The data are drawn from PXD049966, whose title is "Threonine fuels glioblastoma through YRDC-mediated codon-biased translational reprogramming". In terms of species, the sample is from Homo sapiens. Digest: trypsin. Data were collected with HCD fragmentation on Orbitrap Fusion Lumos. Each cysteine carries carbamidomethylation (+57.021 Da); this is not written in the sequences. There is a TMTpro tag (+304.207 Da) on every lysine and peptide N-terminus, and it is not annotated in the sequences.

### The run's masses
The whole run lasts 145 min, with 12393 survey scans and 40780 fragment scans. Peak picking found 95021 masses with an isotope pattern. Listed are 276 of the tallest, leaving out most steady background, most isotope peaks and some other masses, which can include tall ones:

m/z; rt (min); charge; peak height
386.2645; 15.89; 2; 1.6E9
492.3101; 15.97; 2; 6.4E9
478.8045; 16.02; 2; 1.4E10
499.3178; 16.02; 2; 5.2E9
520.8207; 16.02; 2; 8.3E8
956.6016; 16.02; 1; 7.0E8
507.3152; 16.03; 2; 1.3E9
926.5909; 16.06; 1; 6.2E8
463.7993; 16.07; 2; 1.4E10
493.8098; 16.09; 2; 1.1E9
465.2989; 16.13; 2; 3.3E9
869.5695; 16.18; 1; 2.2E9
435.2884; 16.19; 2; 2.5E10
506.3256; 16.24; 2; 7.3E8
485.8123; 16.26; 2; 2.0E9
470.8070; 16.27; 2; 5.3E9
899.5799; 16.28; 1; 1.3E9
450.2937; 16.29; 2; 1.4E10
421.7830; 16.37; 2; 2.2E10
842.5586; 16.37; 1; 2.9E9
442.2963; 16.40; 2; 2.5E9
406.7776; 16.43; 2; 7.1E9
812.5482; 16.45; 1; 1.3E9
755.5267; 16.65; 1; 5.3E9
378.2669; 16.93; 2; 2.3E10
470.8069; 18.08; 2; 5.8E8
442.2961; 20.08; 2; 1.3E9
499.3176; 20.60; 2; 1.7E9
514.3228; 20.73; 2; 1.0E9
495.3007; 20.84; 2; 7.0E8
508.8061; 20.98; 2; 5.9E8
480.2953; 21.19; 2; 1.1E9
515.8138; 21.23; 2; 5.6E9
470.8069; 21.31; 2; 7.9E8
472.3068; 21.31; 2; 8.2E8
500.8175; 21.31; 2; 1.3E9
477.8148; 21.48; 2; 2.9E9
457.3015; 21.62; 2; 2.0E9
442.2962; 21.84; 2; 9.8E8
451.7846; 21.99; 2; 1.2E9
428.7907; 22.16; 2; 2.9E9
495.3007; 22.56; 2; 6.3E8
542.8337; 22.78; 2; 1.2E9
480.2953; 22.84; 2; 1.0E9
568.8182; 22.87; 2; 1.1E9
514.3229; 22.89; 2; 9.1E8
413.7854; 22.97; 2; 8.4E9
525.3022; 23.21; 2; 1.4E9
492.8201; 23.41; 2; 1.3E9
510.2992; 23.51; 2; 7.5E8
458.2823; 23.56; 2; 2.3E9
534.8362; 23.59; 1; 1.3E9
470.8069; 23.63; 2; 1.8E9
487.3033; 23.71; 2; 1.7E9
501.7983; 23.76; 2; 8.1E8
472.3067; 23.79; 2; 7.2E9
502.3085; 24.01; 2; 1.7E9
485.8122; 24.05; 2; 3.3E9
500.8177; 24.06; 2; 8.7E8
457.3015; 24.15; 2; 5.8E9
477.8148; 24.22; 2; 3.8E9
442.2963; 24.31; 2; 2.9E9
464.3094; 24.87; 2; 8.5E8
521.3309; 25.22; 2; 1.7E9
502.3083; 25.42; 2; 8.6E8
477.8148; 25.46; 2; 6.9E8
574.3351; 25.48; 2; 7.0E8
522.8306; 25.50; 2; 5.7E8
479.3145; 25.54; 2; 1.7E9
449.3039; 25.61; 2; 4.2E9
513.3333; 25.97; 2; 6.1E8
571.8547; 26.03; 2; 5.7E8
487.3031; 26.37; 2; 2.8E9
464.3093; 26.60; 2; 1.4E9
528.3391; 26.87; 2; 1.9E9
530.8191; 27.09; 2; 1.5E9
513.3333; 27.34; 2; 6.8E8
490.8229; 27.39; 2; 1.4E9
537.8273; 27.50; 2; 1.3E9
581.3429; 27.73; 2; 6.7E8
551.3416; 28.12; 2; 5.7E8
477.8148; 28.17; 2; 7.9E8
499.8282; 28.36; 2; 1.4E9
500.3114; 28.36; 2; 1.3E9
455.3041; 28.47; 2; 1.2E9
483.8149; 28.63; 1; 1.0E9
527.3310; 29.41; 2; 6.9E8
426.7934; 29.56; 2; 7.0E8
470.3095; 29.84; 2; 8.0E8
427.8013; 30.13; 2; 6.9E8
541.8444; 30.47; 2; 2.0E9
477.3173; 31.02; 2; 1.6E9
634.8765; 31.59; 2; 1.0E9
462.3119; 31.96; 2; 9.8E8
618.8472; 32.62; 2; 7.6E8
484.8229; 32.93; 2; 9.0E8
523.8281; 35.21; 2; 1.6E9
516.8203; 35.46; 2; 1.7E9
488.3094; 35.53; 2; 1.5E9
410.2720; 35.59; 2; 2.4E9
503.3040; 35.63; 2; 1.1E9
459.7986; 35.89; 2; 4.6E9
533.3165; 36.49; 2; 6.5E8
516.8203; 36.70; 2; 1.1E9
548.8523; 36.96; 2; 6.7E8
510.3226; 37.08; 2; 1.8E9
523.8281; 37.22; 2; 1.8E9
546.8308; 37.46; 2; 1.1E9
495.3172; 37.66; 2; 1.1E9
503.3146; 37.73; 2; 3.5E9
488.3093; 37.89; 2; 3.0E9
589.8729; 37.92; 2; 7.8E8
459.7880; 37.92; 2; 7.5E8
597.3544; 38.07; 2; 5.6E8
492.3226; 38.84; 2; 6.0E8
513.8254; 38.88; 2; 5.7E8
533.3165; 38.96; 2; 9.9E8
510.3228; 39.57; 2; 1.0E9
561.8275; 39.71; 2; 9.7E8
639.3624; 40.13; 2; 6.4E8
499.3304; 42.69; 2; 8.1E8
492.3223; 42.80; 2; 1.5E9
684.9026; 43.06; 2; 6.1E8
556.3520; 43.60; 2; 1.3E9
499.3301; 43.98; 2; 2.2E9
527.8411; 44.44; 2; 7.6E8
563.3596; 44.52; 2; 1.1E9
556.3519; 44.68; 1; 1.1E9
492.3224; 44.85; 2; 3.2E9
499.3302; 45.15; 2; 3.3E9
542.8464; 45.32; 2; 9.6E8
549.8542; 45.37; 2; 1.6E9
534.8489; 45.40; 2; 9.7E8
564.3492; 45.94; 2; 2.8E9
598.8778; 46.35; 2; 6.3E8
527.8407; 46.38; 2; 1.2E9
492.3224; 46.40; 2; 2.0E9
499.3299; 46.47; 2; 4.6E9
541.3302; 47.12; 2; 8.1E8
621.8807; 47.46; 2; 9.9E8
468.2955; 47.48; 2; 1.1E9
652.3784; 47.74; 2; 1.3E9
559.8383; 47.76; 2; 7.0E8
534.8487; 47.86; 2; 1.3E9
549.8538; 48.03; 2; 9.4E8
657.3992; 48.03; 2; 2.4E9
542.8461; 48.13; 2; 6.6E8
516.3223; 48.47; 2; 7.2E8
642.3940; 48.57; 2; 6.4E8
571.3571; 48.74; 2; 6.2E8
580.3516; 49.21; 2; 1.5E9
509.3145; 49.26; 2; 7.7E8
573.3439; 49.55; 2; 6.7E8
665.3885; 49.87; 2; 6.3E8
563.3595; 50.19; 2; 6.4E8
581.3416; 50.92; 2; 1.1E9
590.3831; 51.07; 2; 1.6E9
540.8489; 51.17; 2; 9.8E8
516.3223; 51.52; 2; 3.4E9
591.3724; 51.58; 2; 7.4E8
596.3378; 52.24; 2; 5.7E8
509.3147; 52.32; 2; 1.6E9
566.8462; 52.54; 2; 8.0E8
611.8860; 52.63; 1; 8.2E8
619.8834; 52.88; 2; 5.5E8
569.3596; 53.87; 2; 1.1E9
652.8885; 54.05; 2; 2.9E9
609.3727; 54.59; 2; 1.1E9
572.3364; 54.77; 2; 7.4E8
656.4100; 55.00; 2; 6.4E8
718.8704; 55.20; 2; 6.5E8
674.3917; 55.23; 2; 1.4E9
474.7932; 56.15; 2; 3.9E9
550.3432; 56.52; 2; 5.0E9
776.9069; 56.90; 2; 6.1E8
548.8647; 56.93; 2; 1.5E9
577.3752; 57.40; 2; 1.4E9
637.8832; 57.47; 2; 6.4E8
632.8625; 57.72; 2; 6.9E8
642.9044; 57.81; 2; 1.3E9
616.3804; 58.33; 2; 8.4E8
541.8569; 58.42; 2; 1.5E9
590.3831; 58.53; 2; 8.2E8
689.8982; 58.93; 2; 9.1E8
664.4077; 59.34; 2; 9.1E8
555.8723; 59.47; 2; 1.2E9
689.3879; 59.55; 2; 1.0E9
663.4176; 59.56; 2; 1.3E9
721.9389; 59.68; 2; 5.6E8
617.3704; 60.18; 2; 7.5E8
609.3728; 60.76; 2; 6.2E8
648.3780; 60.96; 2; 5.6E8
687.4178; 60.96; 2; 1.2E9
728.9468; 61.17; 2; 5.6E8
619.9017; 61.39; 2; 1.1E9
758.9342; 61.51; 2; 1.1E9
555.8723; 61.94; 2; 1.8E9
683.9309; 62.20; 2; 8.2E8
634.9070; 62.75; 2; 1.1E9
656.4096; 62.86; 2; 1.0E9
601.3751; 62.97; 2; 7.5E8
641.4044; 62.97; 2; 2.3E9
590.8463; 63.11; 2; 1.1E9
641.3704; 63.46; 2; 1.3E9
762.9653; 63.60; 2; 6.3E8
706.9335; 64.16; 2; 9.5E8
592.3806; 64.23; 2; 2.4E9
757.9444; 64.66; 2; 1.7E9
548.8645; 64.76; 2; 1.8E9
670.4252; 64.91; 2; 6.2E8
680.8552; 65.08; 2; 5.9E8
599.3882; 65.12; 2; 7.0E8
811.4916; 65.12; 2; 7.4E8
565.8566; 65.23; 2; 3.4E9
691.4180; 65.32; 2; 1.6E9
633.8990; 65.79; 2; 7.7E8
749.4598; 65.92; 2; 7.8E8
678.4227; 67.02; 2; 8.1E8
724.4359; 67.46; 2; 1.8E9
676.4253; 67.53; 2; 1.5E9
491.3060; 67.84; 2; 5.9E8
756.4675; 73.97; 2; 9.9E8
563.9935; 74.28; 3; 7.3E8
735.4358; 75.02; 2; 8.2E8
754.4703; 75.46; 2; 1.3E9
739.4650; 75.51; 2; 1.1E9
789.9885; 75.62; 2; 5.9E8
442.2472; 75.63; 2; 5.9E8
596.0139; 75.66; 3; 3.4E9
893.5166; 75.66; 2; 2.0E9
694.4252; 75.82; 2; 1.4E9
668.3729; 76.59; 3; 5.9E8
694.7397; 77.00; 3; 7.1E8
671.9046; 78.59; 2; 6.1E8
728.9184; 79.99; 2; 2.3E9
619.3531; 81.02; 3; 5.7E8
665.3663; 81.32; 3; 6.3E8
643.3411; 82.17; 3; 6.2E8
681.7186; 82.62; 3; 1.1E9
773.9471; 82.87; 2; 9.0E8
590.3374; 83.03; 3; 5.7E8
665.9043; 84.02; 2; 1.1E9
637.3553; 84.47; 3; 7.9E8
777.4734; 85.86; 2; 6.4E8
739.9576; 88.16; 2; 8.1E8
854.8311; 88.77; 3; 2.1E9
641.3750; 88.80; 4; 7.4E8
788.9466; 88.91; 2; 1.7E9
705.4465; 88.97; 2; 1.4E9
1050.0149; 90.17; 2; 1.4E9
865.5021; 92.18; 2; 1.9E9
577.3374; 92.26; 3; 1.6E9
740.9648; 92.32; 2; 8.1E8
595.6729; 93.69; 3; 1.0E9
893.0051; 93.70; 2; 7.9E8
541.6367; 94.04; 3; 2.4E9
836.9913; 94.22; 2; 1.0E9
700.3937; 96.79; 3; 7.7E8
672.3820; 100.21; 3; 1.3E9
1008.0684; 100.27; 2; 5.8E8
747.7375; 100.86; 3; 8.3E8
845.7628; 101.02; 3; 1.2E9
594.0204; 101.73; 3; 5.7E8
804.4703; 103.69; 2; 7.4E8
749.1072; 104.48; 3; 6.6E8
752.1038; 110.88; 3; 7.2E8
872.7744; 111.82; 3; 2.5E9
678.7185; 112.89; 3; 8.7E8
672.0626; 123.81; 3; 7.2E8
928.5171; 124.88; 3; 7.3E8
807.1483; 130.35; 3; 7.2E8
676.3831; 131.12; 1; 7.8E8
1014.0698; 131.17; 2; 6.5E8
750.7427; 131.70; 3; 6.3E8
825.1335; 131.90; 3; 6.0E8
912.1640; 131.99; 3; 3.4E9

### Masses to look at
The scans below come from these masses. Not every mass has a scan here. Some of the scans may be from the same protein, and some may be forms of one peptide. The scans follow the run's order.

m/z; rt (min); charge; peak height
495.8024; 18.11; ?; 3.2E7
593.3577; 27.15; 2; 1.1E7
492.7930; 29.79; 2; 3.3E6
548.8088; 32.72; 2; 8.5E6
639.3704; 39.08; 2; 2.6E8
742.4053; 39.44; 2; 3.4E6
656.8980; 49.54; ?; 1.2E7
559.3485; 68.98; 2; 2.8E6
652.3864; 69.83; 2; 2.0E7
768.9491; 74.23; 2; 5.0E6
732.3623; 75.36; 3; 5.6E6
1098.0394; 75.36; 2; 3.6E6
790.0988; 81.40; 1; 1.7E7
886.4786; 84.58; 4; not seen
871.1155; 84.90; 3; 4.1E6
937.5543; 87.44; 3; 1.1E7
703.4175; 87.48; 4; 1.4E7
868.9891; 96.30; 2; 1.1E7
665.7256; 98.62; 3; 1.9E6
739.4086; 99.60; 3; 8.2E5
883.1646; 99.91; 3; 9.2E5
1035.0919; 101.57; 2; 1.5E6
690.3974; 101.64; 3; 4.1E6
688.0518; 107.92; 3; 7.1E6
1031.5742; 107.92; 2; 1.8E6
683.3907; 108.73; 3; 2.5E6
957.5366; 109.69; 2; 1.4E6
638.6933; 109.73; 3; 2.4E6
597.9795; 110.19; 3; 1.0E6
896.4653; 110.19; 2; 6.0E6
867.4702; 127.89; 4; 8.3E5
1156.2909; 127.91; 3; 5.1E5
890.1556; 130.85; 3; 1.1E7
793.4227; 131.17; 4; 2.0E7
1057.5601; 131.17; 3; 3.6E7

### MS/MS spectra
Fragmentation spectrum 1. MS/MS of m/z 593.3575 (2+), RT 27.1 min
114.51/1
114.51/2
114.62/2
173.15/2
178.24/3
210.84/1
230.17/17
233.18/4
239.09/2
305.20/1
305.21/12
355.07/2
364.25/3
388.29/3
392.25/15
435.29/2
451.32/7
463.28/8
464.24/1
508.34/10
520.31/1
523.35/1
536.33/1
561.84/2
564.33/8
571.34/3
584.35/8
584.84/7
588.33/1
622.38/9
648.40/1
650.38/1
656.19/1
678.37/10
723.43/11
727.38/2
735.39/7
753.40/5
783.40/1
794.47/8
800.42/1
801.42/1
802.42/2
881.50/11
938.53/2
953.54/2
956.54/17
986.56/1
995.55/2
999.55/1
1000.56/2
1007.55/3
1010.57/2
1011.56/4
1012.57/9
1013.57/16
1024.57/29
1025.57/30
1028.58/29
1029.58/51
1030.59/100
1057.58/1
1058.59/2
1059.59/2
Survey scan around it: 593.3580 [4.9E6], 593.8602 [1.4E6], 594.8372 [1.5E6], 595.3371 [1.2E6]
Possible peptides: {"SGAGTGK": 0.45, "SAGGTGK": 0.15, "ASGSAGK": 0.10}
What each peak is (first sequence): 305.21 [whole tag] | 364.25 [a1] | 392.25 [b1] | 451.32 [y1] | 508.34 [y2] | 520.31 [b3] | 584.35 [prec-H2O^2] | 584.84 [prec-NH3^2] | 648.40 [y4-H2O] | 650.38 [a5] | 678.37 [b5] | 735.39 [b6] | 794.47 [y6]

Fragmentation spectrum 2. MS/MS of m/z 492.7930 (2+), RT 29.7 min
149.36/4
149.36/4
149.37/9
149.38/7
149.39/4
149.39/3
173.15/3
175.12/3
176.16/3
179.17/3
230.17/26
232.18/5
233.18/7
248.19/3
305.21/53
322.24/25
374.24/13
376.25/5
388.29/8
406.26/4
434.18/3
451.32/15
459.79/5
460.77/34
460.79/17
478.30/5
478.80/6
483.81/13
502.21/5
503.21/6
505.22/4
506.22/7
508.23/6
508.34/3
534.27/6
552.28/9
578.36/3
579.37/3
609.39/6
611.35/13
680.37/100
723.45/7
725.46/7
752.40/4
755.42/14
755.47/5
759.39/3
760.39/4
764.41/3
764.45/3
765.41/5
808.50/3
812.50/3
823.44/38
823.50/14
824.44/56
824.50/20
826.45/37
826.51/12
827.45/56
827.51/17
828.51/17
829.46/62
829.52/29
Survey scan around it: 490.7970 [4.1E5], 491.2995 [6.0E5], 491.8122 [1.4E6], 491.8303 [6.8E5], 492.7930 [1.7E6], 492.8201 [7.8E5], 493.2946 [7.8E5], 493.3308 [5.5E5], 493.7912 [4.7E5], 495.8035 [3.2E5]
Possible peptides: unknown

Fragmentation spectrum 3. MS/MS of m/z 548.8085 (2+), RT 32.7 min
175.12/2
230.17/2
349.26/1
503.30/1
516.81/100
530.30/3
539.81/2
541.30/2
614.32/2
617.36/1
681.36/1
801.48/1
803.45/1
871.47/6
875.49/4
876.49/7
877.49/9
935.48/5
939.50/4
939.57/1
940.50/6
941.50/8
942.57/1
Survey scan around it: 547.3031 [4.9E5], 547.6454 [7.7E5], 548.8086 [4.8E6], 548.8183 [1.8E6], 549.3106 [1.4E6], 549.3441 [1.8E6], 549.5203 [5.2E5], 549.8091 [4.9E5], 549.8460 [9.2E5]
Possible peptides: {"ATM(ox)GLAGR": 0.90}
What each peak is: 175.12 [y1] | 516.81 [prec-CH4SO^2] | 539.81 [prec-H2O^2] | 617.36 [b4-CH4SO] | 681.36 [b4] | 801.48 [b6-CH4SO]

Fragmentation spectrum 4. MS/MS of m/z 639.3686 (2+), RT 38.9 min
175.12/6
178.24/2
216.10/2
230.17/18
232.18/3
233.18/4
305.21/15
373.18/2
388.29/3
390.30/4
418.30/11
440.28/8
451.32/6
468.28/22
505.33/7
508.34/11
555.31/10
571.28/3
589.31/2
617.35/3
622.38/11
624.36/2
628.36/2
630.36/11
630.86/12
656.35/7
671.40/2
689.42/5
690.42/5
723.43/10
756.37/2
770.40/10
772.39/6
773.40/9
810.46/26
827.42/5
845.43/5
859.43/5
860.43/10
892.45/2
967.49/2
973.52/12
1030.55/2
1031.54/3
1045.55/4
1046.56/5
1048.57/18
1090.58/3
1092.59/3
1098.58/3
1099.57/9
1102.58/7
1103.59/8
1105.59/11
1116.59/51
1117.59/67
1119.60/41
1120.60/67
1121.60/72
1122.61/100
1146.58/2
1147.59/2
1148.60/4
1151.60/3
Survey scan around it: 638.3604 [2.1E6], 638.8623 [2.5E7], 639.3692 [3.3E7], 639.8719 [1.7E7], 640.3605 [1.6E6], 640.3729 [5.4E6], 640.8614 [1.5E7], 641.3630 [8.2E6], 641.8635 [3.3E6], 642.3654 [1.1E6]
Possible peptides: none found

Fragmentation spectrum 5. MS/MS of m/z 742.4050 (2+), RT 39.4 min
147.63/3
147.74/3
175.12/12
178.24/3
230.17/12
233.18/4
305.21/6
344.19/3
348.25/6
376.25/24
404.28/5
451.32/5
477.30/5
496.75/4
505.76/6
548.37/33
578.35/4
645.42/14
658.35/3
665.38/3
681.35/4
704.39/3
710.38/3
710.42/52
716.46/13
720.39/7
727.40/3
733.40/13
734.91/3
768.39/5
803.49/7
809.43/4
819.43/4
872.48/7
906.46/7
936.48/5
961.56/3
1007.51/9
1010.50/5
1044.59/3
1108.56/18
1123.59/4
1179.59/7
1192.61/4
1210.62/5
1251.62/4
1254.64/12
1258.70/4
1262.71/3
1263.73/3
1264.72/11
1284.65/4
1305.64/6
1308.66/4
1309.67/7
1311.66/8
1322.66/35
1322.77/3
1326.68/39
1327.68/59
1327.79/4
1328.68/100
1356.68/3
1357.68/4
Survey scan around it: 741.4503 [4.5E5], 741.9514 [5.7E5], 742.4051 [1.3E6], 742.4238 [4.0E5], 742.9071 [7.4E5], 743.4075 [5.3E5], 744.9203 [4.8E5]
Possible peptides: {"ATTSGSNSISVR": 0.99}
What each peak is: 175.12 [y1] | 305.21 [whole tag] | 344.19 [y3-NH3] | 348.25 [a1] | 376.25 [b1] | 477.30 [b2] | 578.35 [b3] | 658.35 [y6-NH3] | 665.38 [b4] | 704.39 [b5-H2O] | 733.40 [prec-H2O^2] | 809.43 [b6] | 819.43 [y8] | 906.46 [y9] | 1007.51 [y10] | 1010.50 [b8] | 1108.56 [y11] | 1123.59 [b9] | 1192.61 [b10-H2O] | 1210.62 [b10]

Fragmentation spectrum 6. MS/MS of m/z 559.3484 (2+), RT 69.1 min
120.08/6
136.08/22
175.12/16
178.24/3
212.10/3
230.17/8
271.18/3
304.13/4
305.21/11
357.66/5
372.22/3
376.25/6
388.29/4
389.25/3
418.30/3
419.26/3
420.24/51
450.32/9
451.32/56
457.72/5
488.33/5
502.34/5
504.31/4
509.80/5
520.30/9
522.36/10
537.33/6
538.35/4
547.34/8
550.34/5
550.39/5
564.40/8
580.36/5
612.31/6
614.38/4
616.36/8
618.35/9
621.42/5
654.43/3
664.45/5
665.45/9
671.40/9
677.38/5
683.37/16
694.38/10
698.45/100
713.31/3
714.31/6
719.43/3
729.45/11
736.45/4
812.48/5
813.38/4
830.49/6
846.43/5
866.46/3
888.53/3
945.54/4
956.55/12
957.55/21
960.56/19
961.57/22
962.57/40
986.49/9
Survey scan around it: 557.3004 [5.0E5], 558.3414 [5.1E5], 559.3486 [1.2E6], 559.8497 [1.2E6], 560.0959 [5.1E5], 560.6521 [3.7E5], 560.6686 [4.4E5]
Possible peptides: {"DPVLTLR": 0.95}
What each peak is: 175.12 [y1] | 271.18 [y2-NH3] | 305.21 [whole tag] | 372.22 [y3-NH3] | 389.25 [y3] | 420.24 [b1] | 502.34 [y4] | 550.34 [prec-H2O^2] | 616.36 [b3] | 698.45 [y6] | 729.45 [b4] | 812.48 [b5-H2O] | 830.49 [b5]

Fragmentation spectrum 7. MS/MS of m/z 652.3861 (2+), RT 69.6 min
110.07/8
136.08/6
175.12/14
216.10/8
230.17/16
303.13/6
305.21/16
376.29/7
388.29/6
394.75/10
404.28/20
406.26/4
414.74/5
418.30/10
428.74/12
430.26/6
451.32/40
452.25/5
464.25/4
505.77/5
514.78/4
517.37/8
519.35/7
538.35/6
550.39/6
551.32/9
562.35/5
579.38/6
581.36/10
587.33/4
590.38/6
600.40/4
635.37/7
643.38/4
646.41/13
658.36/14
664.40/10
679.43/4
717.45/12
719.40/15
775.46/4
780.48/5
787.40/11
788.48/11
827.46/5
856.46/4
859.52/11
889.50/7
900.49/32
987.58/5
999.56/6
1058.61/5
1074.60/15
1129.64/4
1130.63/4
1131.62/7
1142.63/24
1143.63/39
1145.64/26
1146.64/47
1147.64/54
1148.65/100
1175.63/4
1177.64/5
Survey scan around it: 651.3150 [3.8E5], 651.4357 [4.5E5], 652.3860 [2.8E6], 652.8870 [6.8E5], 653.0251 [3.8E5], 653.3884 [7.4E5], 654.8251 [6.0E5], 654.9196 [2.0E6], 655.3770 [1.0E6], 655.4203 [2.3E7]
Possible peptides: {"VLEAAAQAAR": 0.99}
What each peak is: 175.12 [y1] | 305.21 [whole tag] | 376.29 [a1] | 404.28 [b1] | 517.37 [b2] | 587.33 [y6] | 643.38 [prec-H2O^2] | 646.41 [b3] | 658.36 [y7] | 717.45 [b4] | 787.40 [y8] | 788.48 [b5] | 859.52 [b6] | 900.49 [y9] | 987.58 [b7] | 1058.61 [b8] | 1129.64 [b9]

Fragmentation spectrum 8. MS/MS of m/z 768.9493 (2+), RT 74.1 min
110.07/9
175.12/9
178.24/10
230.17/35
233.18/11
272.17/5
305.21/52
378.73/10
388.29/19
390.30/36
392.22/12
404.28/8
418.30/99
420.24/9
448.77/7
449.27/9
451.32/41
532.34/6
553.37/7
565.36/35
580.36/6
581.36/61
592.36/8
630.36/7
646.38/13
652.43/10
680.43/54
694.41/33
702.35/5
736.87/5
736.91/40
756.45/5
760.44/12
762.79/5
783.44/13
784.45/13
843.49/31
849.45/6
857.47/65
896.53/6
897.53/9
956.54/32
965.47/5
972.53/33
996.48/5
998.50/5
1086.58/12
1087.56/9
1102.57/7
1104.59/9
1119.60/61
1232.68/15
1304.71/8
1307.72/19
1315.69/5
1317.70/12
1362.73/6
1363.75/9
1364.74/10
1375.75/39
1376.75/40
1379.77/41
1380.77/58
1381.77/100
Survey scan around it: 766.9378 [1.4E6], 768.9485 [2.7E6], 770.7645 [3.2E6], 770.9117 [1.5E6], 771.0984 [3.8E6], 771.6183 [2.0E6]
Possible peptides: {"IYVYENK": 0.99}
What each peak is: 305.21 [whole tag] | 390.30 [a1] | 418.30 [b1] | 451.32 [y1] | 553.37 [a2] | 565.36 [y2] | 581.36 [b2] | 652.43 [a3] | 680.43 [b3] | 694.41 [y3] | 760.44 [prec-NH3^2] | 843.49 [b4] | 857.47 [y4] | 956.54 [y5] | 972.53 [b5] | 1086.58 [b6] | 1102.57 [y6-NH3] | 1119.60 [y6]

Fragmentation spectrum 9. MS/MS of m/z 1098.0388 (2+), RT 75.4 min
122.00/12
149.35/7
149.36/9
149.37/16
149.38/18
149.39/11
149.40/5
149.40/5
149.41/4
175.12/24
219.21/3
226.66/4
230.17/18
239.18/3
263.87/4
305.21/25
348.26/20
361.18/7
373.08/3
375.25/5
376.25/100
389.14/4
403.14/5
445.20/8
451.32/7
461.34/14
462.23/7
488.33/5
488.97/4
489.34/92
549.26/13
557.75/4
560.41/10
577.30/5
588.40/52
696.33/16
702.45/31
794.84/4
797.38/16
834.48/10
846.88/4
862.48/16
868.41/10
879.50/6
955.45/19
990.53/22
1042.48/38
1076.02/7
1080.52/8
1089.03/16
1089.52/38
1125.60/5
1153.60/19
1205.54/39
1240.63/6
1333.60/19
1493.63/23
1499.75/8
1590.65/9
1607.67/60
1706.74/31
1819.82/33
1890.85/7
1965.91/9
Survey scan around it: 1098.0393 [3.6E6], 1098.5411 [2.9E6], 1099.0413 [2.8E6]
Possible peptides: {"ALVNCQYSSATFSTGER": 0.99}
What each peak is: 175.12 [y1] | 305.21 [whole tag] | 348.26 [a1] | 361.18 [y3] | 376.25 [b1] | 403.14 [internal NCQ] | 445.20 [y4-NH3] | 461.34 [a2] | 462.23 [y4] | 489.34 [b2] | 549.26 [y5] | 560.41 [a3] | 588.40 [b3] | 696.33 [y6] | 702.45 [b4] | 797.38 [y7] | 834.48 [a5] | 862.48 [b5] | 868.41 [y8] | 955.45 [y9] | 990.53 [b6] | 1042.48 [y10] | 1089.03 [prec-H2O^2] | 1089.52 [prec-NH3^2] | 1125.60 [a7] | 1153.60 [b7] | 1205.54 [y11] | 1240.63 [b8] | 1333.60 [y12] | 1493.63 [y13] | 1499.75 [b11] | 1590.65 [y14-NH3] | 1607.67 [y14] | 1706.74 [y15] | 1819.82 [y16]

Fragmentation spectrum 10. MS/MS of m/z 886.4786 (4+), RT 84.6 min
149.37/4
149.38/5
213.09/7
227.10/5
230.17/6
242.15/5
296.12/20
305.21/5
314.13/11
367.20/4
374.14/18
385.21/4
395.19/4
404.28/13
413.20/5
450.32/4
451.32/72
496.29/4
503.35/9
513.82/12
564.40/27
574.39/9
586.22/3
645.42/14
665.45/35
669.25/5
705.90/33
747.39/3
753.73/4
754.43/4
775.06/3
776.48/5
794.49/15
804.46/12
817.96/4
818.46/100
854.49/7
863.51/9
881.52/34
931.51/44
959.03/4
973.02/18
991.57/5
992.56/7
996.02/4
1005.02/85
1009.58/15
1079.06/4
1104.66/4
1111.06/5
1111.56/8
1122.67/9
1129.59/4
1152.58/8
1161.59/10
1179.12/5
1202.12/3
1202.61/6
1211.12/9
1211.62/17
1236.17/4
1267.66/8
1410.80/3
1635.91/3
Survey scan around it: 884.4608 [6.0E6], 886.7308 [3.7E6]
Possible peptides: {"VVAAPQRPGTEPQPEM(ox)PDTVLQSETLK": 0.99}
What each peak is: 213.09 [internal PD] | 227.10 [internal EP] | 242.15 [internal LQ] | 296.12 [internal PDT-H2O] | 305.21 [whole tag] | 314.13 [internal PDT] | 374.14 [internal PEM(ox)] | 404.28 [b1] | 413.20 [internal PDTV] | 451.32 [y1] | 496.29 [y6-H2O^2] | 503.35 [b2] | 513.82 [b7^2] | 564.40 [y2] | 574.39 [b3] | 586.22 [internal PEM(ox)PD] | 645.42 [b4] | 665.45 [y3] | 705.90 [b11^2] | 754.43 [b12^2] | 776.48 [y4-H2O] | 794.49 [y4] | 818.46 [b13^2] | 863.51 [y5-H2O] | 881.52 [y5] | 931.51 [b15^2] | 991.57 [y6-H2O] | 992.56 [y6-NH3] | 996.02 [b16-H2O^2] | 1005.02 [b16^2] | 1009.58 [y6] | 1104.66 [y7-H2O] | 1111.06 [b18^2] | 1111.56 [b18^2 isotope] | 1122.67 [y7] | 1152.58 [b19-H2O^2] | 1161.59 [b19^2] | 1202.12 [b20-H2O^2] | 1202.61 [b20-NH3^2] | 1211.12 [b20^2] | 1211.62 [b20^2 isotope] | 1267.66 [b21^2] | 1410.80 [b11] | 1635.91 [b13]

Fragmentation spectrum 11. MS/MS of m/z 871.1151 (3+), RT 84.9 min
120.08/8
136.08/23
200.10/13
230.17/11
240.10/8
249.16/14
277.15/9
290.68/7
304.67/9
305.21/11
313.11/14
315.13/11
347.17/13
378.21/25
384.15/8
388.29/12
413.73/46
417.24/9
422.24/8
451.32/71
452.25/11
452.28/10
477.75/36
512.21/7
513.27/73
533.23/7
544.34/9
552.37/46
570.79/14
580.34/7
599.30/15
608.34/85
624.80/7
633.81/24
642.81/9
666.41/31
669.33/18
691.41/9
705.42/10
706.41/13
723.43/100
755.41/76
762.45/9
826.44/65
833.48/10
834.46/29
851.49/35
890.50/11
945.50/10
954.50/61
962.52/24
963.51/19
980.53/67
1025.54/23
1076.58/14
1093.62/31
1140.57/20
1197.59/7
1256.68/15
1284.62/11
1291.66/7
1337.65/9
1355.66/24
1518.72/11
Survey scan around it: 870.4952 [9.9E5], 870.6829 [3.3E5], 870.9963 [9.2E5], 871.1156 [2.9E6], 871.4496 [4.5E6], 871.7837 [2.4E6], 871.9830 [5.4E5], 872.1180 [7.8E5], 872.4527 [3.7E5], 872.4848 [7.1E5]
Possible peptides: {"M(ox)GVFAQADGSAYIEQGNTK": 0.99}
What each peak is: 120.08 [imm. F] | 136.08 [imm. Y] | 200.10 [internal AQ] | 249.16 [internal YI-CO] | 277.15 [internal YI] | 305.21 [whole tag] | 315.13 [internal QAD] | 347.17 [internal FAQ] | 417.24 [y5-H2O^2] | 451.32 [y1] | 452.25 [b1] | 544.34 [b3-CH4SO] | 552.37 [y2] | 580.34 [a3] | 608.34 [b3] | 666.41 [y3] | 691.41 [b4-CH4SO] | 705.42 [y4-H2O] | 706.41 [y4-NH3] | 723.43 [y4] | 755.41 [b4] | 762.45 [b5-CH4SO] | 826.44 [b5] | 833.48 [y5-H2O] | 834.46 [y5-NH3] | 851.49 [y5] | 890.50 [b6-CH4SO] | 954.50 [b6] | 962.52 [y6-H2O] | 963.51 [y6-NH3] | 980.53 [y6] | 1025.54 [b7] | 1076.58 [y7-NH3] | 1093.62 [y7] | 1140.57 [b8] | 1197.59 [b9] | 1256.68 [y8] | 1284.62 [b10] | 1291.66 [b11-CH4SO] | 1337.65 [b11-H2O] | 1355.66 [b11] | 1518.72 [b12]

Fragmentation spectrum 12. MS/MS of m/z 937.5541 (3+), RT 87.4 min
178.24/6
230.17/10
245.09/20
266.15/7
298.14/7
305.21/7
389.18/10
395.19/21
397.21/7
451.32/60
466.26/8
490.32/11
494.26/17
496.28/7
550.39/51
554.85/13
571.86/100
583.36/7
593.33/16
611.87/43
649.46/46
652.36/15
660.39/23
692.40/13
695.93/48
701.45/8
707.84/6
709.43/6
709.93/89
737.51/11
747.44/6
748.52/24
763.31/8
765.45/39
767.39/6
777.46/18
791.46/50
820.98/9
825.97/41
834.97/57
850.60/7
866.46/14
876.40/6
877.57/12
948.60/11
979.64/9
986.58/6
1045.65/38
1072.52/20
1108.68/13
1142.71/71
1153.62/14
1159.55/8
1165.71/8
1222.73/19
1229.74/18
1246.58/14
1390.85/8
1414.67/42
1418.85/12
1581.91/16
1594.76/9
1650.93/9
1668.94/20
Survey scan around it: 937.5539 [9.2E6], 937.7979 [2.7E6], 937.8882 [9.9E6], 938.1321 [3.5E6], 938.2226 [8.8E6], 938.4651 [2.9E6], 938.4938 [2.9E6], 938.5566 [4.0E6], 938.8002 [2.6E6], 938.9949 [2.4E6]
Possible peptides: {"KLEEGGPVYSPPAEVVVK": 0.99}
What each peak is: 266.15 [internal PPA] | 298.14 [internal PAE] | 305.21 [whole tag] | 395.19 [internal PPAE] | 397.21 [internal PAEV] | 451.32 [y1] | 490.32 [b3^2] | 494.26 [internal PPAEV] | 496.28 [internal PAEVV] | 550.39 [y2] | 554.85 [b4^2] | 571.86 [y8^2] | 583.36 [b5^2] | 593.33 [internal PPAEVV] | 611.87 [b6^2] | 649.46 [y3] | 660.39 [b7^2] | 709.93 [b8^2] | 737.51 [b1] | 748.52 [y4] | 791.46 [b9^2] | 825.97 [b10-H2O^2] | 834.97 [b10^2] | 850.60 [b2] | 877.57 [y5] | 948.60 [y6] | 979.64 [b3] | 1045.65 [y7] | 1108.68 [b4] | 1142.71 [y8] | 1165.71 [b5] | 1222.73 [b6] | 1229.74 [y9] | 1390.85 [a8] | 1418.85 [b8] | 1581.91 [b9] | 1650.93 [b10-H2O] | 1668.94 [b10]
Likely co-fragmented peptide: VM(ox)TIPYQPM(ox)PASSPVICAGGQDR, charge 3, m/z 937.80; its peaks: 652.36 [b3] | 763.31 [y7] | 765.45 [b4] | 876.40 [y8] | 1072.52 [y10] | 1153.62 [b7] | 1159.55 [y11] | 1246.58 [y12] | 1414.67 [y14]

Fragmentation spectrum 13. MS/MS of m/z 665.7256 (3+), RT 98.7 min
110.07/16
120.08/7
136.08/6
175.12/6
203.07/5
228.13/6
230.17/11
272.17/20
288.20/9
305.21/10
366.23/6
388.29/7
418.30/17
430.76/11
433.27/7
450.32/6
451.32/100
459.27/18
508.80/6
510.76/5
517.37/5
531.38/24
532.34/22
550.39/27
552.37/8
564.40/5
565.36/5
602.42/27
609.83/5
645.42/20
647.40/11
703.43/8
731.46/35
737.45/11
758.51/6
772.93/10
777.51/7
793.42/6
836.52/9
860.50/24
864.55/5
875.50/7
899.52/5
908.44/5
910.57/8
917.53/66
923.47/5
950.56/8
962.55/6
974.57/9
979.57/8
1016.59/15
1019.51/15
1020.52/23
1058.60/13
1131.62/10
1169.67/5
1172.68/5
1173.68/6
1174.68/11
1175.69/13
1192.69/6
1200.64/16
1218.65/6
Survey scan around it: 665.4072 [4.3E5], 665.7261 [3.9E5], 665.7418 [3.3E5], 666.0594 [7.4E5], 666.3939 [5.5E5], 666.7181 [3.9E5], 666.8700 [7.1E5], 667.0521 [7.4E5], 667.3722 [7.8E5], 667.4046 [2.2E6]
Possible peptides: {"LIAEEGVDSLNVK": 0.99}
What each peak is: 203.07 [internal DS] | 228.13 [internal LN] | 305.21 [whole tag] | 418.30 [b1] | 451.32 [y1] | 531.38 [b2] | 550.39 [y2] | 602.42 [b3] | 647.40 [y3-NH3] | 731.46 [b4] | 777.51 [y4] | 860.50 [b5] | 864.55 [y5] | 899.52 [b6-H2O] | 917.53 [b6] | 962.55 [y6-NH3] | 979.57 [y6] | 1016.59 [b7] | 1131.62 [b8] | 1200.64 [b9-H2O] | 1218.65 [b9]

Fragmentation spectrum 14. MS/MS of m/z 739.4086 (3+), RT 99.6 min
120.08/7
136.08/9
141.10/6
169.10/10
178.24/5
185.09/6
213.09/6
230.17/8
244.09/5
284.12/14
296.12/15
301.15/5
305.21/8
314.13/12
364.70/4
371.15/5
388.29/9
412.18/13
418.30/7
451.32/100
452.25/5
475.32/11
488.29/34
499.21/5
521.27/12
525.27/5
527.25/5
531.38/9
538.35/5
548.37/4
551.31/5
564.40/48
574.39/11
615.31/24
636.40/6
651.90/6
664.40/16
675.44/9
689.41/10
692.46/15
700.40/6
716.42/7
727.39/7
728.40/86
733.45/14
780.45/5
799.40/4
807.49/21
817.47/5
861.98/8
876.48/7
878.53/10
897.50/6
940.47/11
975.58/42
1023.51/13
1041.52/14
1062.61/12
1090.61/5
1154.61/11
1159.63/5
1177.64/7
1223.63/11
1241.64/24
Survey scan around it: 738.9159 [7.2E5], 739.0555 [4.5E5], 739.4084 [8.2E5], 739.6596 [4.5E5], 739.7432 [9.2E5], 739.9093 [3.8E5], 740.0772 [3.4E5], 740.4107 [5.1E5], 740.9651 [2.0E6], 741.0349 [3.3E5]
Possible peptides: {"M(ox)YLPDTLSPADQLK": 0.99}
What each peak is: 136.08 [imm. Y] | 141.10 [internal PA-CO] | 169.10 [internal PA] | 185.09 [internal SP] | 213.09 [internal PD] | 244.09 [internal DQ] | 284.12 [internal PAD] | 296.12 [internal PDT-H2O] | 305.21 [whole tag] | 314.13 [internal PDT] | 371.15 [internal SPAD] | 412.18 [internal PADQ] | 451.32 [y1] | 452.25 [b1] | 488.29 [y6^2] | 525.27 [internal PADQL] | 551.31 [b2-CH4SO] | 564.40 [y2] | 615.31 [b2] | 664.40 [b3-CH4SO] | 675.44 [y3-NH3] | 692.46 [y3] | 700.40 [a3] | 728.40 [b3] | 807.49 [y4] | 876.48 [b5-CH4SO] | 878.53 [y5] | 940.47 [b5] | 975.58 [y6] | 1023.51 [b6-H2O] | 1041.52 [b6] | 1062.61 [y7] | 1090.61 [b7-CH4SO] | 1154.61 [b7] | 1177.64 [b8-CH4SO] | 1223.63 [b8-H2O] | 1241.64 [b8]

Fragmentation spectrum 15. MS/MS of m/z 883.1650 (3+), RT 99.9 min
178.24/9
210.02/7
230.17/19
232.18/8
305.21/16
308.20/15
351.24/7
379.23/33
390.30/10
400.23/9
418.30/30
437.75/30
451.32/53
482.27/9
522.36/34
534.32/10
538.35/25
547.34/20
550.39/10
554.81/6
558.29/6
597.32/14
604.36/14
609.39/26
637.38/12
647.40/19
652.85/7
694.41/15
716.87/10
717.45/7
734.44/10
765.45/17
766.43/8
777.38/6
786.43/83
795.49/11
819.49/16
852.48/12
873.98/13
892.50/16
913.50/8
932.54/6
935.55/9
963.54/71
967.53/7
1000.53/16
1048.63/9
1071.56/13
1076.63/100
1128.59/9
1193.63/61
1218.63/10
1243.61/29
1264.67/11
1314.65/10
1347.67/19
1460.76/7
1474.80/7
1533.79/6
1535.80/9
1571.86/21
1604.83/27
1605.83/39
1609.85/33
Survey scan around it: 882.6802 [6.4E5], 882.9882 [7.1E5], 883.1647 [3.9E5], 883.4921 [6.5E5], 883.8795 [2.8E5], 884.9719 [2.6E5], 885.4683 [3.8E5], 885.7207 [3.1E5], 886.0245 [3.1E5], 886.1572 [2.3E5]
Possible peptides: {"TGALSTGALPPLAPEGDSVASK": 0.99}
What each peak is: 305.21 [whole tag] | 308.20 [internal LPP] | 379.23 [internal ALPP] | 451.32 [y1] | 534.32 [b3] | 538.35 [y2] | 597.32 [y9^2] | 609.39 [y3] | 647.40 [b4] | 734.44 [b5] | 786.43 [y13^2] | 795.49 [y5] | 892.50 [b7] | 935.55 [a8] | 963.54 [b8] | 967.53 [y7] | 1048.63 [a9] | 1076.63 [b9] | 1193.63 [y9] | 1264.67 [y10] | 1474.80 [y12] | 1571.86 [y13]

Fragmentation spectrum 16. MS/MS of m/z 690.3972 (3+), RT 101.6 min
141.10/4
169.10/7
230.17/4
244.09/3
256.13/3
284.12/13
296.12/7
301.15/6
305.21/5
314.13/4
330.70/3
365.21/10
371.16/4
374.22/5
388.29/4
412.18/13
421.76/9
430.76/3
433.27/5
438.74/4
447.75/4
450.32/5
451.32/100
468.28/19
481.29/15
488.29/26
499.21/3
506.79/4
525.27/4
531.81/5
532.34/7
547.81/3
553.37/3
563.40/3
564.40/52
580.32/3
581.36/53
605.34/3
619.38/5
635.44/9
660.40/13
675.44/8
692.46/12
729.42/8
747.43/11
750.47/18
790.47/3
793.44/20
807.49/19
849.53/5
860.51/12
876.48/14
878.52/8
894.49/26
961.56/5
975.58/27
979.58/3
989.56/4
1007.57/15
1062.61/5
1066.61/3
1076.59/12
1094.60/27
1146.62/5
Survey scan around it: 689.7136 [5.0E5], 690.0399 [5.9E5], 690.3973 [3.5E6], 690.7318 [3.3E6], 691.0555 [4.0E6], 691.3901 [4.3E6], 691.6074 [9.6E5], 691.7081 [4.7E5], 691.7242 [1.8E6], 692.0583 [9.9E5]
Relative to scan 14, the neutral mass is about 147.03 Da lighter. Recurring here: that scan's y1, y2, y3, y4, y5, y6, y6^2 and y7. Shifted by that mass: that scan's b2 to 468.28 (b1 here), b3 to 581.36 (b2 here), b5 to 793.44 (b4 here), b6 to 894.49 (b5 here), b7 to 1007.57 (b6 here).
Possible peptides: {"YLPDTLSPADQLK": 0.99}
What each peak is: 141.10 [internal PA-CO] | 169.10 [internal PA] | 244.09 [internal DQ] | 256.13 [internal SPA] | 284.12 [internal PAD] | 296.12 [internal PDT-H2O] | 305.21 [whole tag] | 314.13 [internal PDT] | 371.16 [internal SPAD] | 412.18 [internal PADQ] | 430.76 [y5-H2O^2] | 451.32 [y1] | 468.28 [b1] | 488.29 [y6^2] | 525.27 [internal PADQL] | 531.81 [y7^2] | 553.37 [a2] | 564.40 [y2] | 581.36 [b2] | 660.40 [b3-H2O] | 675.44 [y3-NH3] | 692.46 [y3] | 790.47 [y4-NH3] | 793.44 [b4] | 807.49 [y4] | 860.51 [y5-H2O] | 876.48 [b5-H2O] | 878.52 [y5] | 894.49 [b5] | 975.58 [y6] | 979.58 [a6] | 989.56 [b6-H2O] | 1007.57 [b6] | 1062.61 [y7] | 1066.61 [a7] | 1076.59 [b7-H2O] | 1094.60 [b7]

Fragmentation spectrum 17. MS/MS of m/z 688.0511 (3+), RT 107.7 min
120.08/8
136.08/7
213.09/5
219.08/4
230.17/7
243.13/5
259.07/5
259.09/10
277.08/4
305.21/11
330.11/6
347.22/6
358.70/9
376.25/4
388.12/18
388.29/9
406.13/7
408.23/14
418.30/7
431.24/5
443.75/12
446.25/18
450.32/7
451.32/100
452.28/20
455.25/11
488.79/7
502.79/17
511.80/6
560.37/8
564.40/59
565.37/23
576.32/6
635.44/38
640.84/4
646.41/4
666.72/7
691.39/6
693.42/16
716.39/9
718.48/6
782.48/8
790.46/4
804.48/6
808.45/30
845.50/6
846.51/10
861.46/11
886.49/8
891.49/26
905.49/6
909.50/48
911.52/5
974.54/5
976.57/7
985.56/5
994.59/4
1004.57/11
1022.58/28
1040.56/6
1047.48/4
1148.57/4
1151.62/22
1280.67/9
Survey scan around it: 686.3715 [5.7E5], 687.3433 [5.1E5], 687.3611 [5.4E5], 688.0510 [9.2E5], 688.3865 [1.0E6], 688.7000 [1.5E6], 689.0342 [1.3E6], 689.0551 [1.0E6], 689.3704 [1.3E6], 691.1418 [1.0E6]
Possible peptides: {"FLQDTIEEM(ox)ALK": 0.99}
What each peak is: 120.08 [imm. F] | 219.08 [internal M(ox)A] | 243.13 [internal IE] | 259.07 [internal EM(ox)-H2O] | 259.09 [internal EE] | 277.08 [internal EM(ox)] | 305.21 [whole tag] | 388.12 [internal EEM(ox)-H2O] | 406.13 [internal EEM(ox)] | 451.32 [y1] | 452.28 [b1] | 564.40 [y2] | 565.37 [b2] | 635.44 [y3] | 666.72 [prec-CH4SO^3] | 693.42 [b3] | 718.48 [y4-CH4SO] | 782.48 [y4] | 808.45 [b4] | 891.49 [b5-H2O] | 909.50 [b5] | 911.52 [y5] | 976.57 [y6-CH4SO] | 994.59 [a6] | 1004.57 [b6-H2O] | 1022.58 [b6] | 1040.56 [y6] | 1151.62 [b7] | 1280.67 [b8]

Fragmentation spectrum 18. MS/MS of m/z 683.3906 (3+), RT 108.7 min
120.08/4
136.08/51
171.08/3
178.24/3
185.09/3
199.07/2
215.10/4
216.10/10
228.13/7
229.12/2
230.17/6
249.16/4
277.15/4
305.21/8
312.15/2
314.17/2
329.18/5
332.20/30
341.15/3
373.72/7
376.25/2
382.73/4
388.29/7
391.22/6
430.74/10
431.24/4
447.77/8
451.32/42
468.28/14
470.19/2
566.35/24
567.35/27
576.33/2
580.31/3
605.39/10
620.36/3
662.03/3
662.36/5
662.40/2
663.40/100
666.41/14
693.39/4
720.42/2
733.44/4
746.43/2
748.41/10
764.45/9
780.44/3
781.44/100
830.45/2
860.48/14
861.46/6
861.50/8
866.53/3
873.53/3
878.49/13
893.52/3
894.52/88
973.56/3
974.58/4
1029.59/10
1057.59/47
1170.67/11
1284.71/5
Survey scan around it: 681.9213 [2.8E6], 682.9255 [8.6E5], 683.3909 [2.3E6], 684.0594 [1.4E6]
Possible peptides: {"YVVDLYLNTPDK": 0.99}
What each peak is: 136.08 [imm. Y] | 215.10 [internal VD] | 216.10 [internal NT] | 228.13 [internal LN] | 229.12 [internal DL] | 249.16 [internal LY-CO] | 277.15 [internal LY] | 305.21 [whole tag] | 314.17 [internal VVD] | 329.18 [internal LNT] | 332.20 [y3^2] | 373.72 [y4-H2O^2] | 382.73 [y4^2] | 430.74 [y5-H2O^2] | 431.24 [y5-NH3^2] | 451.32 [y1] | 468.28 [b1] | 566.35 [y2] | 567.35 [b2] | 663.40 [y3] | 666.41 [b3] | 746.43 [y4-H2O] | 764.45 [y4] | 781.44 [b4] | 860.48 [y5-H2O] | 861.46 [y5-NH3] | 866.53 [a5] | 878.49 [y5] | 894.52 [b5] | 973.56 [y6-H2O] | 1029.59 [a6] | 1057.59 [b6] | 1170.67 [b7] | 1284.71 [b8]

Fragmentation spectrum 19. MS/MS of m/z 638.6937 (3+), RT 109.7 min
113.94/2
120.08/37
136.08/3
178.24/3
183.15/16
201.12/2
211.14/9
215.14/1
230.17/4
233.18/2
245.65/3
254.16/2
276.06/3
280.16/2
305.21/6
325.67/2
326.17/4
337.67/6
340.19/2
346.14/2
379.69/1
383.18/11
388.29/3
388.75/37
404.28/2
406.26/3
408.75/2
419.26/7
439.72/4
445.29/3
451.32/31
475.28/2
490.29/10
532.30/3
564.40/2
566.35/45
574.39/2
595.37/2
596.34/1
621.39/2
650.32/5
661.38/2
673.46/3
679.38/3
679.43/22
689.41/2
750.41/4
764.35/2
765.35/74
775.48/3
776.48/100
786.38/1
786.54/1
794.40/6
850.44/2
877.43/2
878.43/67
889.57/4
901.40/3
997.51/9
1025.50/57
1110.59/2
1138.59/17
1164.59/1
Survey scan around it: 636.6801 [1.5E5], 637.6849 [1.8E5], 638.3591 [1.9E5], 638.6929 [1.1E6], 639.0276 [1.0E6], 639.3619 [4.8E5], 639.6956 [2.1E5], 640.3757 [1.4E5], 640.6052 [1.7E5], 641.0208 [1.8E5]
Possible peptides: {"NACDLFIPLDK": 0.99}
What each peak is: 120.08 [imm. F] | 183.15 [internal IP-CO] | 211.14 [internal IP] | 276.06 [internal CD] | 305.21 [whole tag] | 326.17 [internal PLD] | 388.75 [y4^2] | 419.26 [b1] | 445.29 [y5^2] | 451.32 [y1] | 490.29 [b2] | 566.35 [y2] | 650.32 [b3] | 679.43 [y3] | 765.35 [b4] | 776.48 [y4] | 850.44 [a5] | 878.43 [b5] | 889.57 [y5] | 997.51 [a6] | 1025.50 [b6] | 1110.59 [a7] | 1138.59 [b7]

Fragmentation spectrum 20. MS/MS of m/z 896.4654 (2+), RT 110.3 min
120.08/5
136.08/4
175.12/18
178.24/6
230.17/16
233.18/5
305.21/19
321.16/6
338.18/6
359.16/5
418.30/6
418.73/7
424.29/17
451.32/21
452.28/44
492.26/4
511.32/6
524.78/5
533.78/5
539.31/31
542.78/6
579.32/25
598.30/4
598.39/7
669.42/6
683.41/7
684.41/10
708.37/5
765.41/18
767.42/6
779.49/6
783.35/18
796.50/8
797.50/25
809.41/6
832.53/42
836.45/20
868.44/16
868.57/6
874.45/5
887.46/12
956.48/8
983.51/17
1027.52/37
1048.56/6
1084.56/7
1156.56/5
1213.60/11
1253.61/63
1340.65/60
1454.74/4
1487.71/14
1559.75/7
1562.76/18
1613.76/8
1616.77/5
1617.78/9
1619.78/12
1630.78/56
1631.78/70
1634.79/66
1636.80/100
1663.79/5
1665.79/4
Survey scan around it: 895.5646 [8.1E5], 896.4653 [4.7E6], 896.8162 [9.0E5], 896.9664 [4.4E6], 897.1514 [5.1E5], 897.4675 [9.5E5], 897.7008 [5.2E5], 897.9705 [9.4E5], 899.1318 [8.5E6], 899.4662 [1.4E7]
Possible peptides: {"FSPEAFTEQLYR": 0.99}
What each peak is: 120.08 [imm. F] | 136.08 [imm. Y] | 175.12 [y1] | 305.21 [whole tag] | 321.16 [y2-NH3] | 338.18 [y2] | 359.16 [internal TEQ] | 424.29 [a1] | 452.28 [b1] | 511.32 [a2] | 539.31 [b2] | 579.32 [y4] | 708.37 [y5] | 765.41 [b4] | 809.41 [y6] | 836.45 [b5] | 887.46 [prec-H2O^2] | 956.48 [y7] | 983.51 [b6] | 1027.52 [y8] | 1084.56 [b7] | 1156.56 [y9] | 1213.60 [b8] | 1253.61 [y10] | 1340.65 [y11] | 1454.74 [b10]

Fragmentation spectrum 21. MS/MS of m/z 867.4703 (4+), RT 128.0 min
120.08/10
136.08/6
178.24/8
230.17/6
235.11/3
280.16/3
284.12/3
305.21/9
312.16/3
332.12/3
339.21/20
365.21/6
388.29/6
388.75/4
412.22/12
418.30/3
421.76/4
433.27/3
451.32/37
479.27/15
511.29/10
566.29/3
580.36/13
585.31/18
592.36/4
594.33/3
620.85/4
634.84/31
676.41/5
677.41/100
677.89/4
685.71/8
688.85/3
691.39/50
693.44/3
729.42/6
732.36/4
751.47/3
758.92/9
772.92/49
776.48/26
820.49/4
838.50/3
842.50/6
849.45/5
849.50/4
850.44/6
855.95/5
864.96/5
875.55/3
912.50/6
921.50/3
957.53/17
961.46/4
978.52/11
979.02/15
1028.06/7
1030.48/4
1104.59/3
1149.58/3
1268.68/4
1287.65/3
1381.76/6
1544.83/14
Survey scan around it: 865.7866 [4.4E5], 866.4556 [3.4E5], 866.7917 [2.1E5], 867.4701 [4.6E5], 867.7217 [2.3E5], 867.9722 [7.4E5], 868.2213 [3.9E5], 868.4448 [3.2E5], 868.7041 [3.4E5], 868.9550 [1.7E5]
Possible peptides: {"SLSHIDPDVLYPSLNVTSFDSVVPEK": 0.99}
What each peak is: 120.08 [imm. F] | 136.08 [imm. Y] | 235.11 [internal SF] | 305.21 [whole tag] | 312.16 [internal PDV] | 339.21 [y3^2] | 365.21 [b4^2] | 388.75 [y4^2] | 412.22 [internal PSLN] | 421.76 [b5^2] | 451.32 [y1] | 479.27 [b6^2] | 511.29 [internal PSLNV] | 580.36 [y2] | 585.31 [b8^2] | 592.36 [b3] | 634.84 [b9^2] | 677.41 [y3] | 691.39 [b10^2] | 729.42 [b4] | 772.92 [b11^2] | 776.48 [y4] | 842.50 [b5] | 855.95 [b13-H2O^2] | 864.96 [b13^2] | 875.55 [y5] | 912.50 [b14-H2O^2] | 921.50 [b14^2] | 957.53 [b6] | 978.52 [b15^2] | 979.02 [b15^2 isotope] | 1028.06 [b16^2] | 1268.68 [b9] | 1287.65 [b21-H2O^2] | 1381.76 [b10] | 1544.83 [b11]

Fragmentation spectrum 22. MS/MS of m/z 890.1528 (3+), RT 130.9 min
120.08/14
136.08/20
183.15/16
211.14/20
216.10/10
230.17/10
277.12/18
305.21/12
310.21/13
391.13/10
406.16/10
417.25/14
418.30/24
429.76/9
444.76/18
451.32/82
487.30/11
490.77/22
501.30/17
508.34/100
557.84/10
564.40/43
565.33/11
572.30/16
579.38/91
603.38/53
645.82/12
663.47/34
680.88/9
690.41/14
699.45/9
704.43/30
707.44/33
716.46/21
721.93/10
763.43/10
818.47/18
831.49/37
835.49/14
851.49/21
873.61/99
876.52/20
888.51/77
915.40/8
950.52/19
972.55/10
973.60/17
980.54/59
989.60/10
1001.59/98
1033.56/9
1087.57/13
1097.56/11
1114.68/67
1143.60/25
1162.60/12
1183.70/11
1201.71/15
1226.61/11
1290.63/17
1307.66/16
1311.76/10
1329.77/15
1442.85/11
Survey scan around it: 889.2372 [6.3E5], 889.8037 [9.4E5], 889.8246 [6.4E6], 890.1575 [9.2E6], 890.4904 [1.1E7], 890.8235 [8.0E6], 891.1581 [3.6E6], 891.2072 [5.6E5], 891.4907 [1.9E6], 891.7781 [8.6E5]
Possible peptides: {"IGQIDGLISQLEM(ox)DQQAGK": 0.99}
What each peak is: 216.10 [internal SQ] | 305.21 [whole tag] | 391.13 [internal M(ox)DQ] | 418.30 [b1] | 451.32 [y1] | 508.34 [y2] | 579.38 [y3] | 603.38 [b3] | 690.41 [y4-NH3] | 707.44 [y4] | 716.46 [b4] | 818.47 [y5-NH3] | 831.49 [b5] | 835.49 [y5] | 888.51 [b6] | 950.52 [y6] | 973.60 [a7] | 1001.59 [b7] | 1033.56 [y7-CH4SO] | 1097.56 [y7] | 1114.68 [b8] | 1162.60 [y8-CH4SO] | 1183.70 [b9-H2O] | 1201.71 [b9] | 1226.61 [y8] | 1311.76 [b10-H2O] | 1329.77 [b10] | 1442.85 [b11]

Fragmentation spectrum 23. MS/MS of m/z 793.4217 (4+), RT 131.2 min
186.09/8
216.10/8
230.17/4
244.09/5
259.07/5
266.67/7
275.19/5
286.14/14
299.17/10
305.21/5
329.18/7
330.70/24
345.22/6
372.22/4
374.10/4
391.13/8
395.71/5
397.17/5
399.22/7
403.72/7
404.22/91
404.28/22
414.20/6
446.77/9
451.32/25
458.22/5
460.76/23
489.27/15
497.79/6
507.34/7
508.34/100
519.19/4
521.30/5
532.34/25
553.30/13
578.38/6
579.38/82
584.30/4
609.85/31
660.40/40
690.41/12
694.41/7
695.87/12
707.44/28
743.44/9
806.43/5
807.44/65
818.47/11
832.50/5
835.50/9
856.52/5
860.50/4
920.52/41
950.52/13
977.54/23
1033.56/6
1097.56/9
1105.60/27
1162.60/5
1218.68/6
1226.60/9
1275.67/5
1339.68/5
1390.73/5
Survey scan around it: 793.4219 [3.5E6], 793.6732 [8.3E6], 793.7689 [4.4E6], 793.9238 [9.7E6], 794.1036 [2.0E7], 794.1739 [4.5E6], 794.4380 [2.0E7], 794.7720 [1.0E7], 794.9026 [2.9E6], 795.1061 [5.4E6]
Against scan 22, the neutral mass is about 502.22 Da heavier. Shared peaks include that scan's y1, y2, y3, y4, y5, y6, y7 and y8. Moved by the same mass: scan 22's b1 to 920.52 (b5 here), b3 to 1105.60 (b7 here), b4 to 1218.68 (b8 here), b6 to 1390.73 (b10 here).
Possible peptides: {"VQQM(ox)IGQIDGLISQLEM(ox)DQQAGK": 0.99}
What each peak is: 186.09 [internal GQ] | 216.10 [internal SQ] | 244.09 [internal DQ] | 286.14 [internal IDG] | 299.17 [internal IGQ] | 305.21 [whole tag] | 329.18 [internal ISQ] | 391.13 [internal M(ox)DQ] | 399.22 [internal IDGL] | 404.28 [b1] | 414.20 [internal GQID] | 451.32 [y1] | 458.22 [internal SQLE] | 508.34 [y2] | 519.19 [internal M(ox)DQQ] | 532.34 [b2] | 579.38 [y3] | 660.40 [b3] | 690.41 [y4-NH3] | 707.44 [y4] | 743.44 [b4-CH4SO] | 807.44 [b4] | 818.47 [y5-NH3] | 835.50 [y5] | 856.52 [b5-CH4SO] | 920.52 [b5] | 950.52 [y6] | 977.54 [b6] | 1033.56 [y7-CH4SO] | 1097.56 [y7] | 1105.60 [b7] | 1162.60 [y8-CH4SO] | 1218.68 [b8] | 1226.60 [y8] | 1339.68 [y9] | 1390.73 [b10]

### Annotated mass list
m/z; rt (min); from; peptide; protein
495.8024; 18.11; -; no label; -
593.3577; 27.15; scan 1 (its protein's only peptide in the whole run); SGAGTGK (only a guess); MAML3, if the peptide is right (rests on one peptide)
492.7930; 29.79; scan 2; no label; -
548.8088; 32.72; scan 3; ATM(ox)GLAGR; ALG2
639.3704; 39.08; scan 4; no label; -
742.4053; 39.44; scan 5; ATTSGSNSISVR; ANKLE2
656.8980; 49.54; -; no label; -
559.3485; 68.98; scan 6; DPVLTLR; ANKLE2
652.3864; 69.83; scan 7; VLEAAAQAAR; EXOSC4
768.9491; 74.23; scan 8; IYVYENK; ANKLE2
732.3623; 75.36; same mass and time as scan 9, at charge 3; ALVNCQYSSATFSTGER; EXOSC4
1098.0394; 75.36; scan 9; ALVNCQYSSATFSTGER; EXOSC4
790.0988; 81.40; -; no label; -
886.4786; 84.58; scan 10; VVAAPQRPGTEPQPEM(ox)PDTVLQSETLK; LETM1
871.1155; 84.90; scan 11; M(ox)GVFAQADGSAYIEQGNTK; EXOSC4
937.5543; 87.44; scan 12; KLEEGGPVYSPPAEVVVK; LETM1
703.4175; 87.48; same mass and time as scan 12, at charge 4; KLEEGGPVYSPPAEVVVK; LETM1
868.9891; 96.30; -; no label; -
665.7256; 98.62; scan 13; LIAEEGVDSLNVK; LETM1
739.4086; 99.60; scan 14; M(ox)YLPDTLSPADQLK; LETM1
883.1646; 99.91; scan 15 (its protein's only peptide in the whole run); TGALSTGALPPLAPEGDSVASK; LTBP3 (rests on one peptide)
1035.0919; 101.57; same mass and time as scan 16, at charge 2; YLPDTLSPADQLK; LETM1
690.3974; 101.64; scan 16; YLPDTLSPADQLK; LETM1
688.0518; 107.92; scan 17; FLQDTIEEM(ox)ALK; LETM1
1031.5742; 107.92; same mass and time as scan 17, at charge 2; FLQDTIEEM(ox)ALK; LETM1
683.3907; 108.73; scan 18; YVVDLYLNTPDK; ANKLE2
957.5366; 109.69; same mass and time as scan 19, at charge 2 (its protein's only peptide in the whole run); NACDLFIPLDK; PEX11B (rests on one peptide)
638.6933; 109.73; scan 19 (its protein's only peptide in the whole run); NACDLFIPLDK; PEX11B (rests on one peptide)
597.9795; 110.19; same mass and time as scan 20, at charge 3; FSPEAFTEQLYR; ALG2
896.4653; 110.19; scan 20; FSPEAFTEQLYR; ALG2
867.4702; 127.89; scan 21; SLSHIDPDVLYPSLNVTSFDSVVPEK; ALG2
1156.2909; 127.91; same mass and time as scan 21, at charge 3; SLSHIDPDVLYPSLNVTSFDSVVPEK; ALG2
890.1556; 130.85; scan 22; IGQIDGLISQLEM(ox)DQQAGK; LETM1
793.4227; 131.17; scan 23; VQQM(ox)IGQIDGLISQLEM(ox)DQQAGK; LETM1
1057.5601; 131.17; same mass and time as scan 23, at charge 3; VQQM(ox)IGQIDGLISQLEM(ox)DQQAGK; LETM1

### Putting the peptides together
- Scans 3, 20 and 21: 3 peptides of Alpha-1,3/1,6-mannosyltransferase ALG2 (ALG2, Q9H553). These scans cover residues 190-215, 384-391 and 398-409 of its 416 residues.
- Scans 5, 6, 8 and 18: 4 peptides of Ankyrin repeat and LEM domain-containing protein 2 (ANKLE2, Q86XL3). These scans cover residues 216-222, 398-409, 515-521 and 627-638 of its 938 residues.
- Scans 7, 9 and 11: 3 peptides of Exosome complex component RRP41 (EXOSC4, Q9NPD3). These scans cover residues 29-47, 70-86 and 213-222 of its 245 residues.
- Scans 10, 12, 13, 14, 16, 17, 22 and 23: 8 peptides of Mitochondrial proton/calcium exchanger protein (LETM1, O95202). These scans cover residues 133-150, 263-274, 361-373, 421-434, 500-526 and 612-634 of its 739 residues.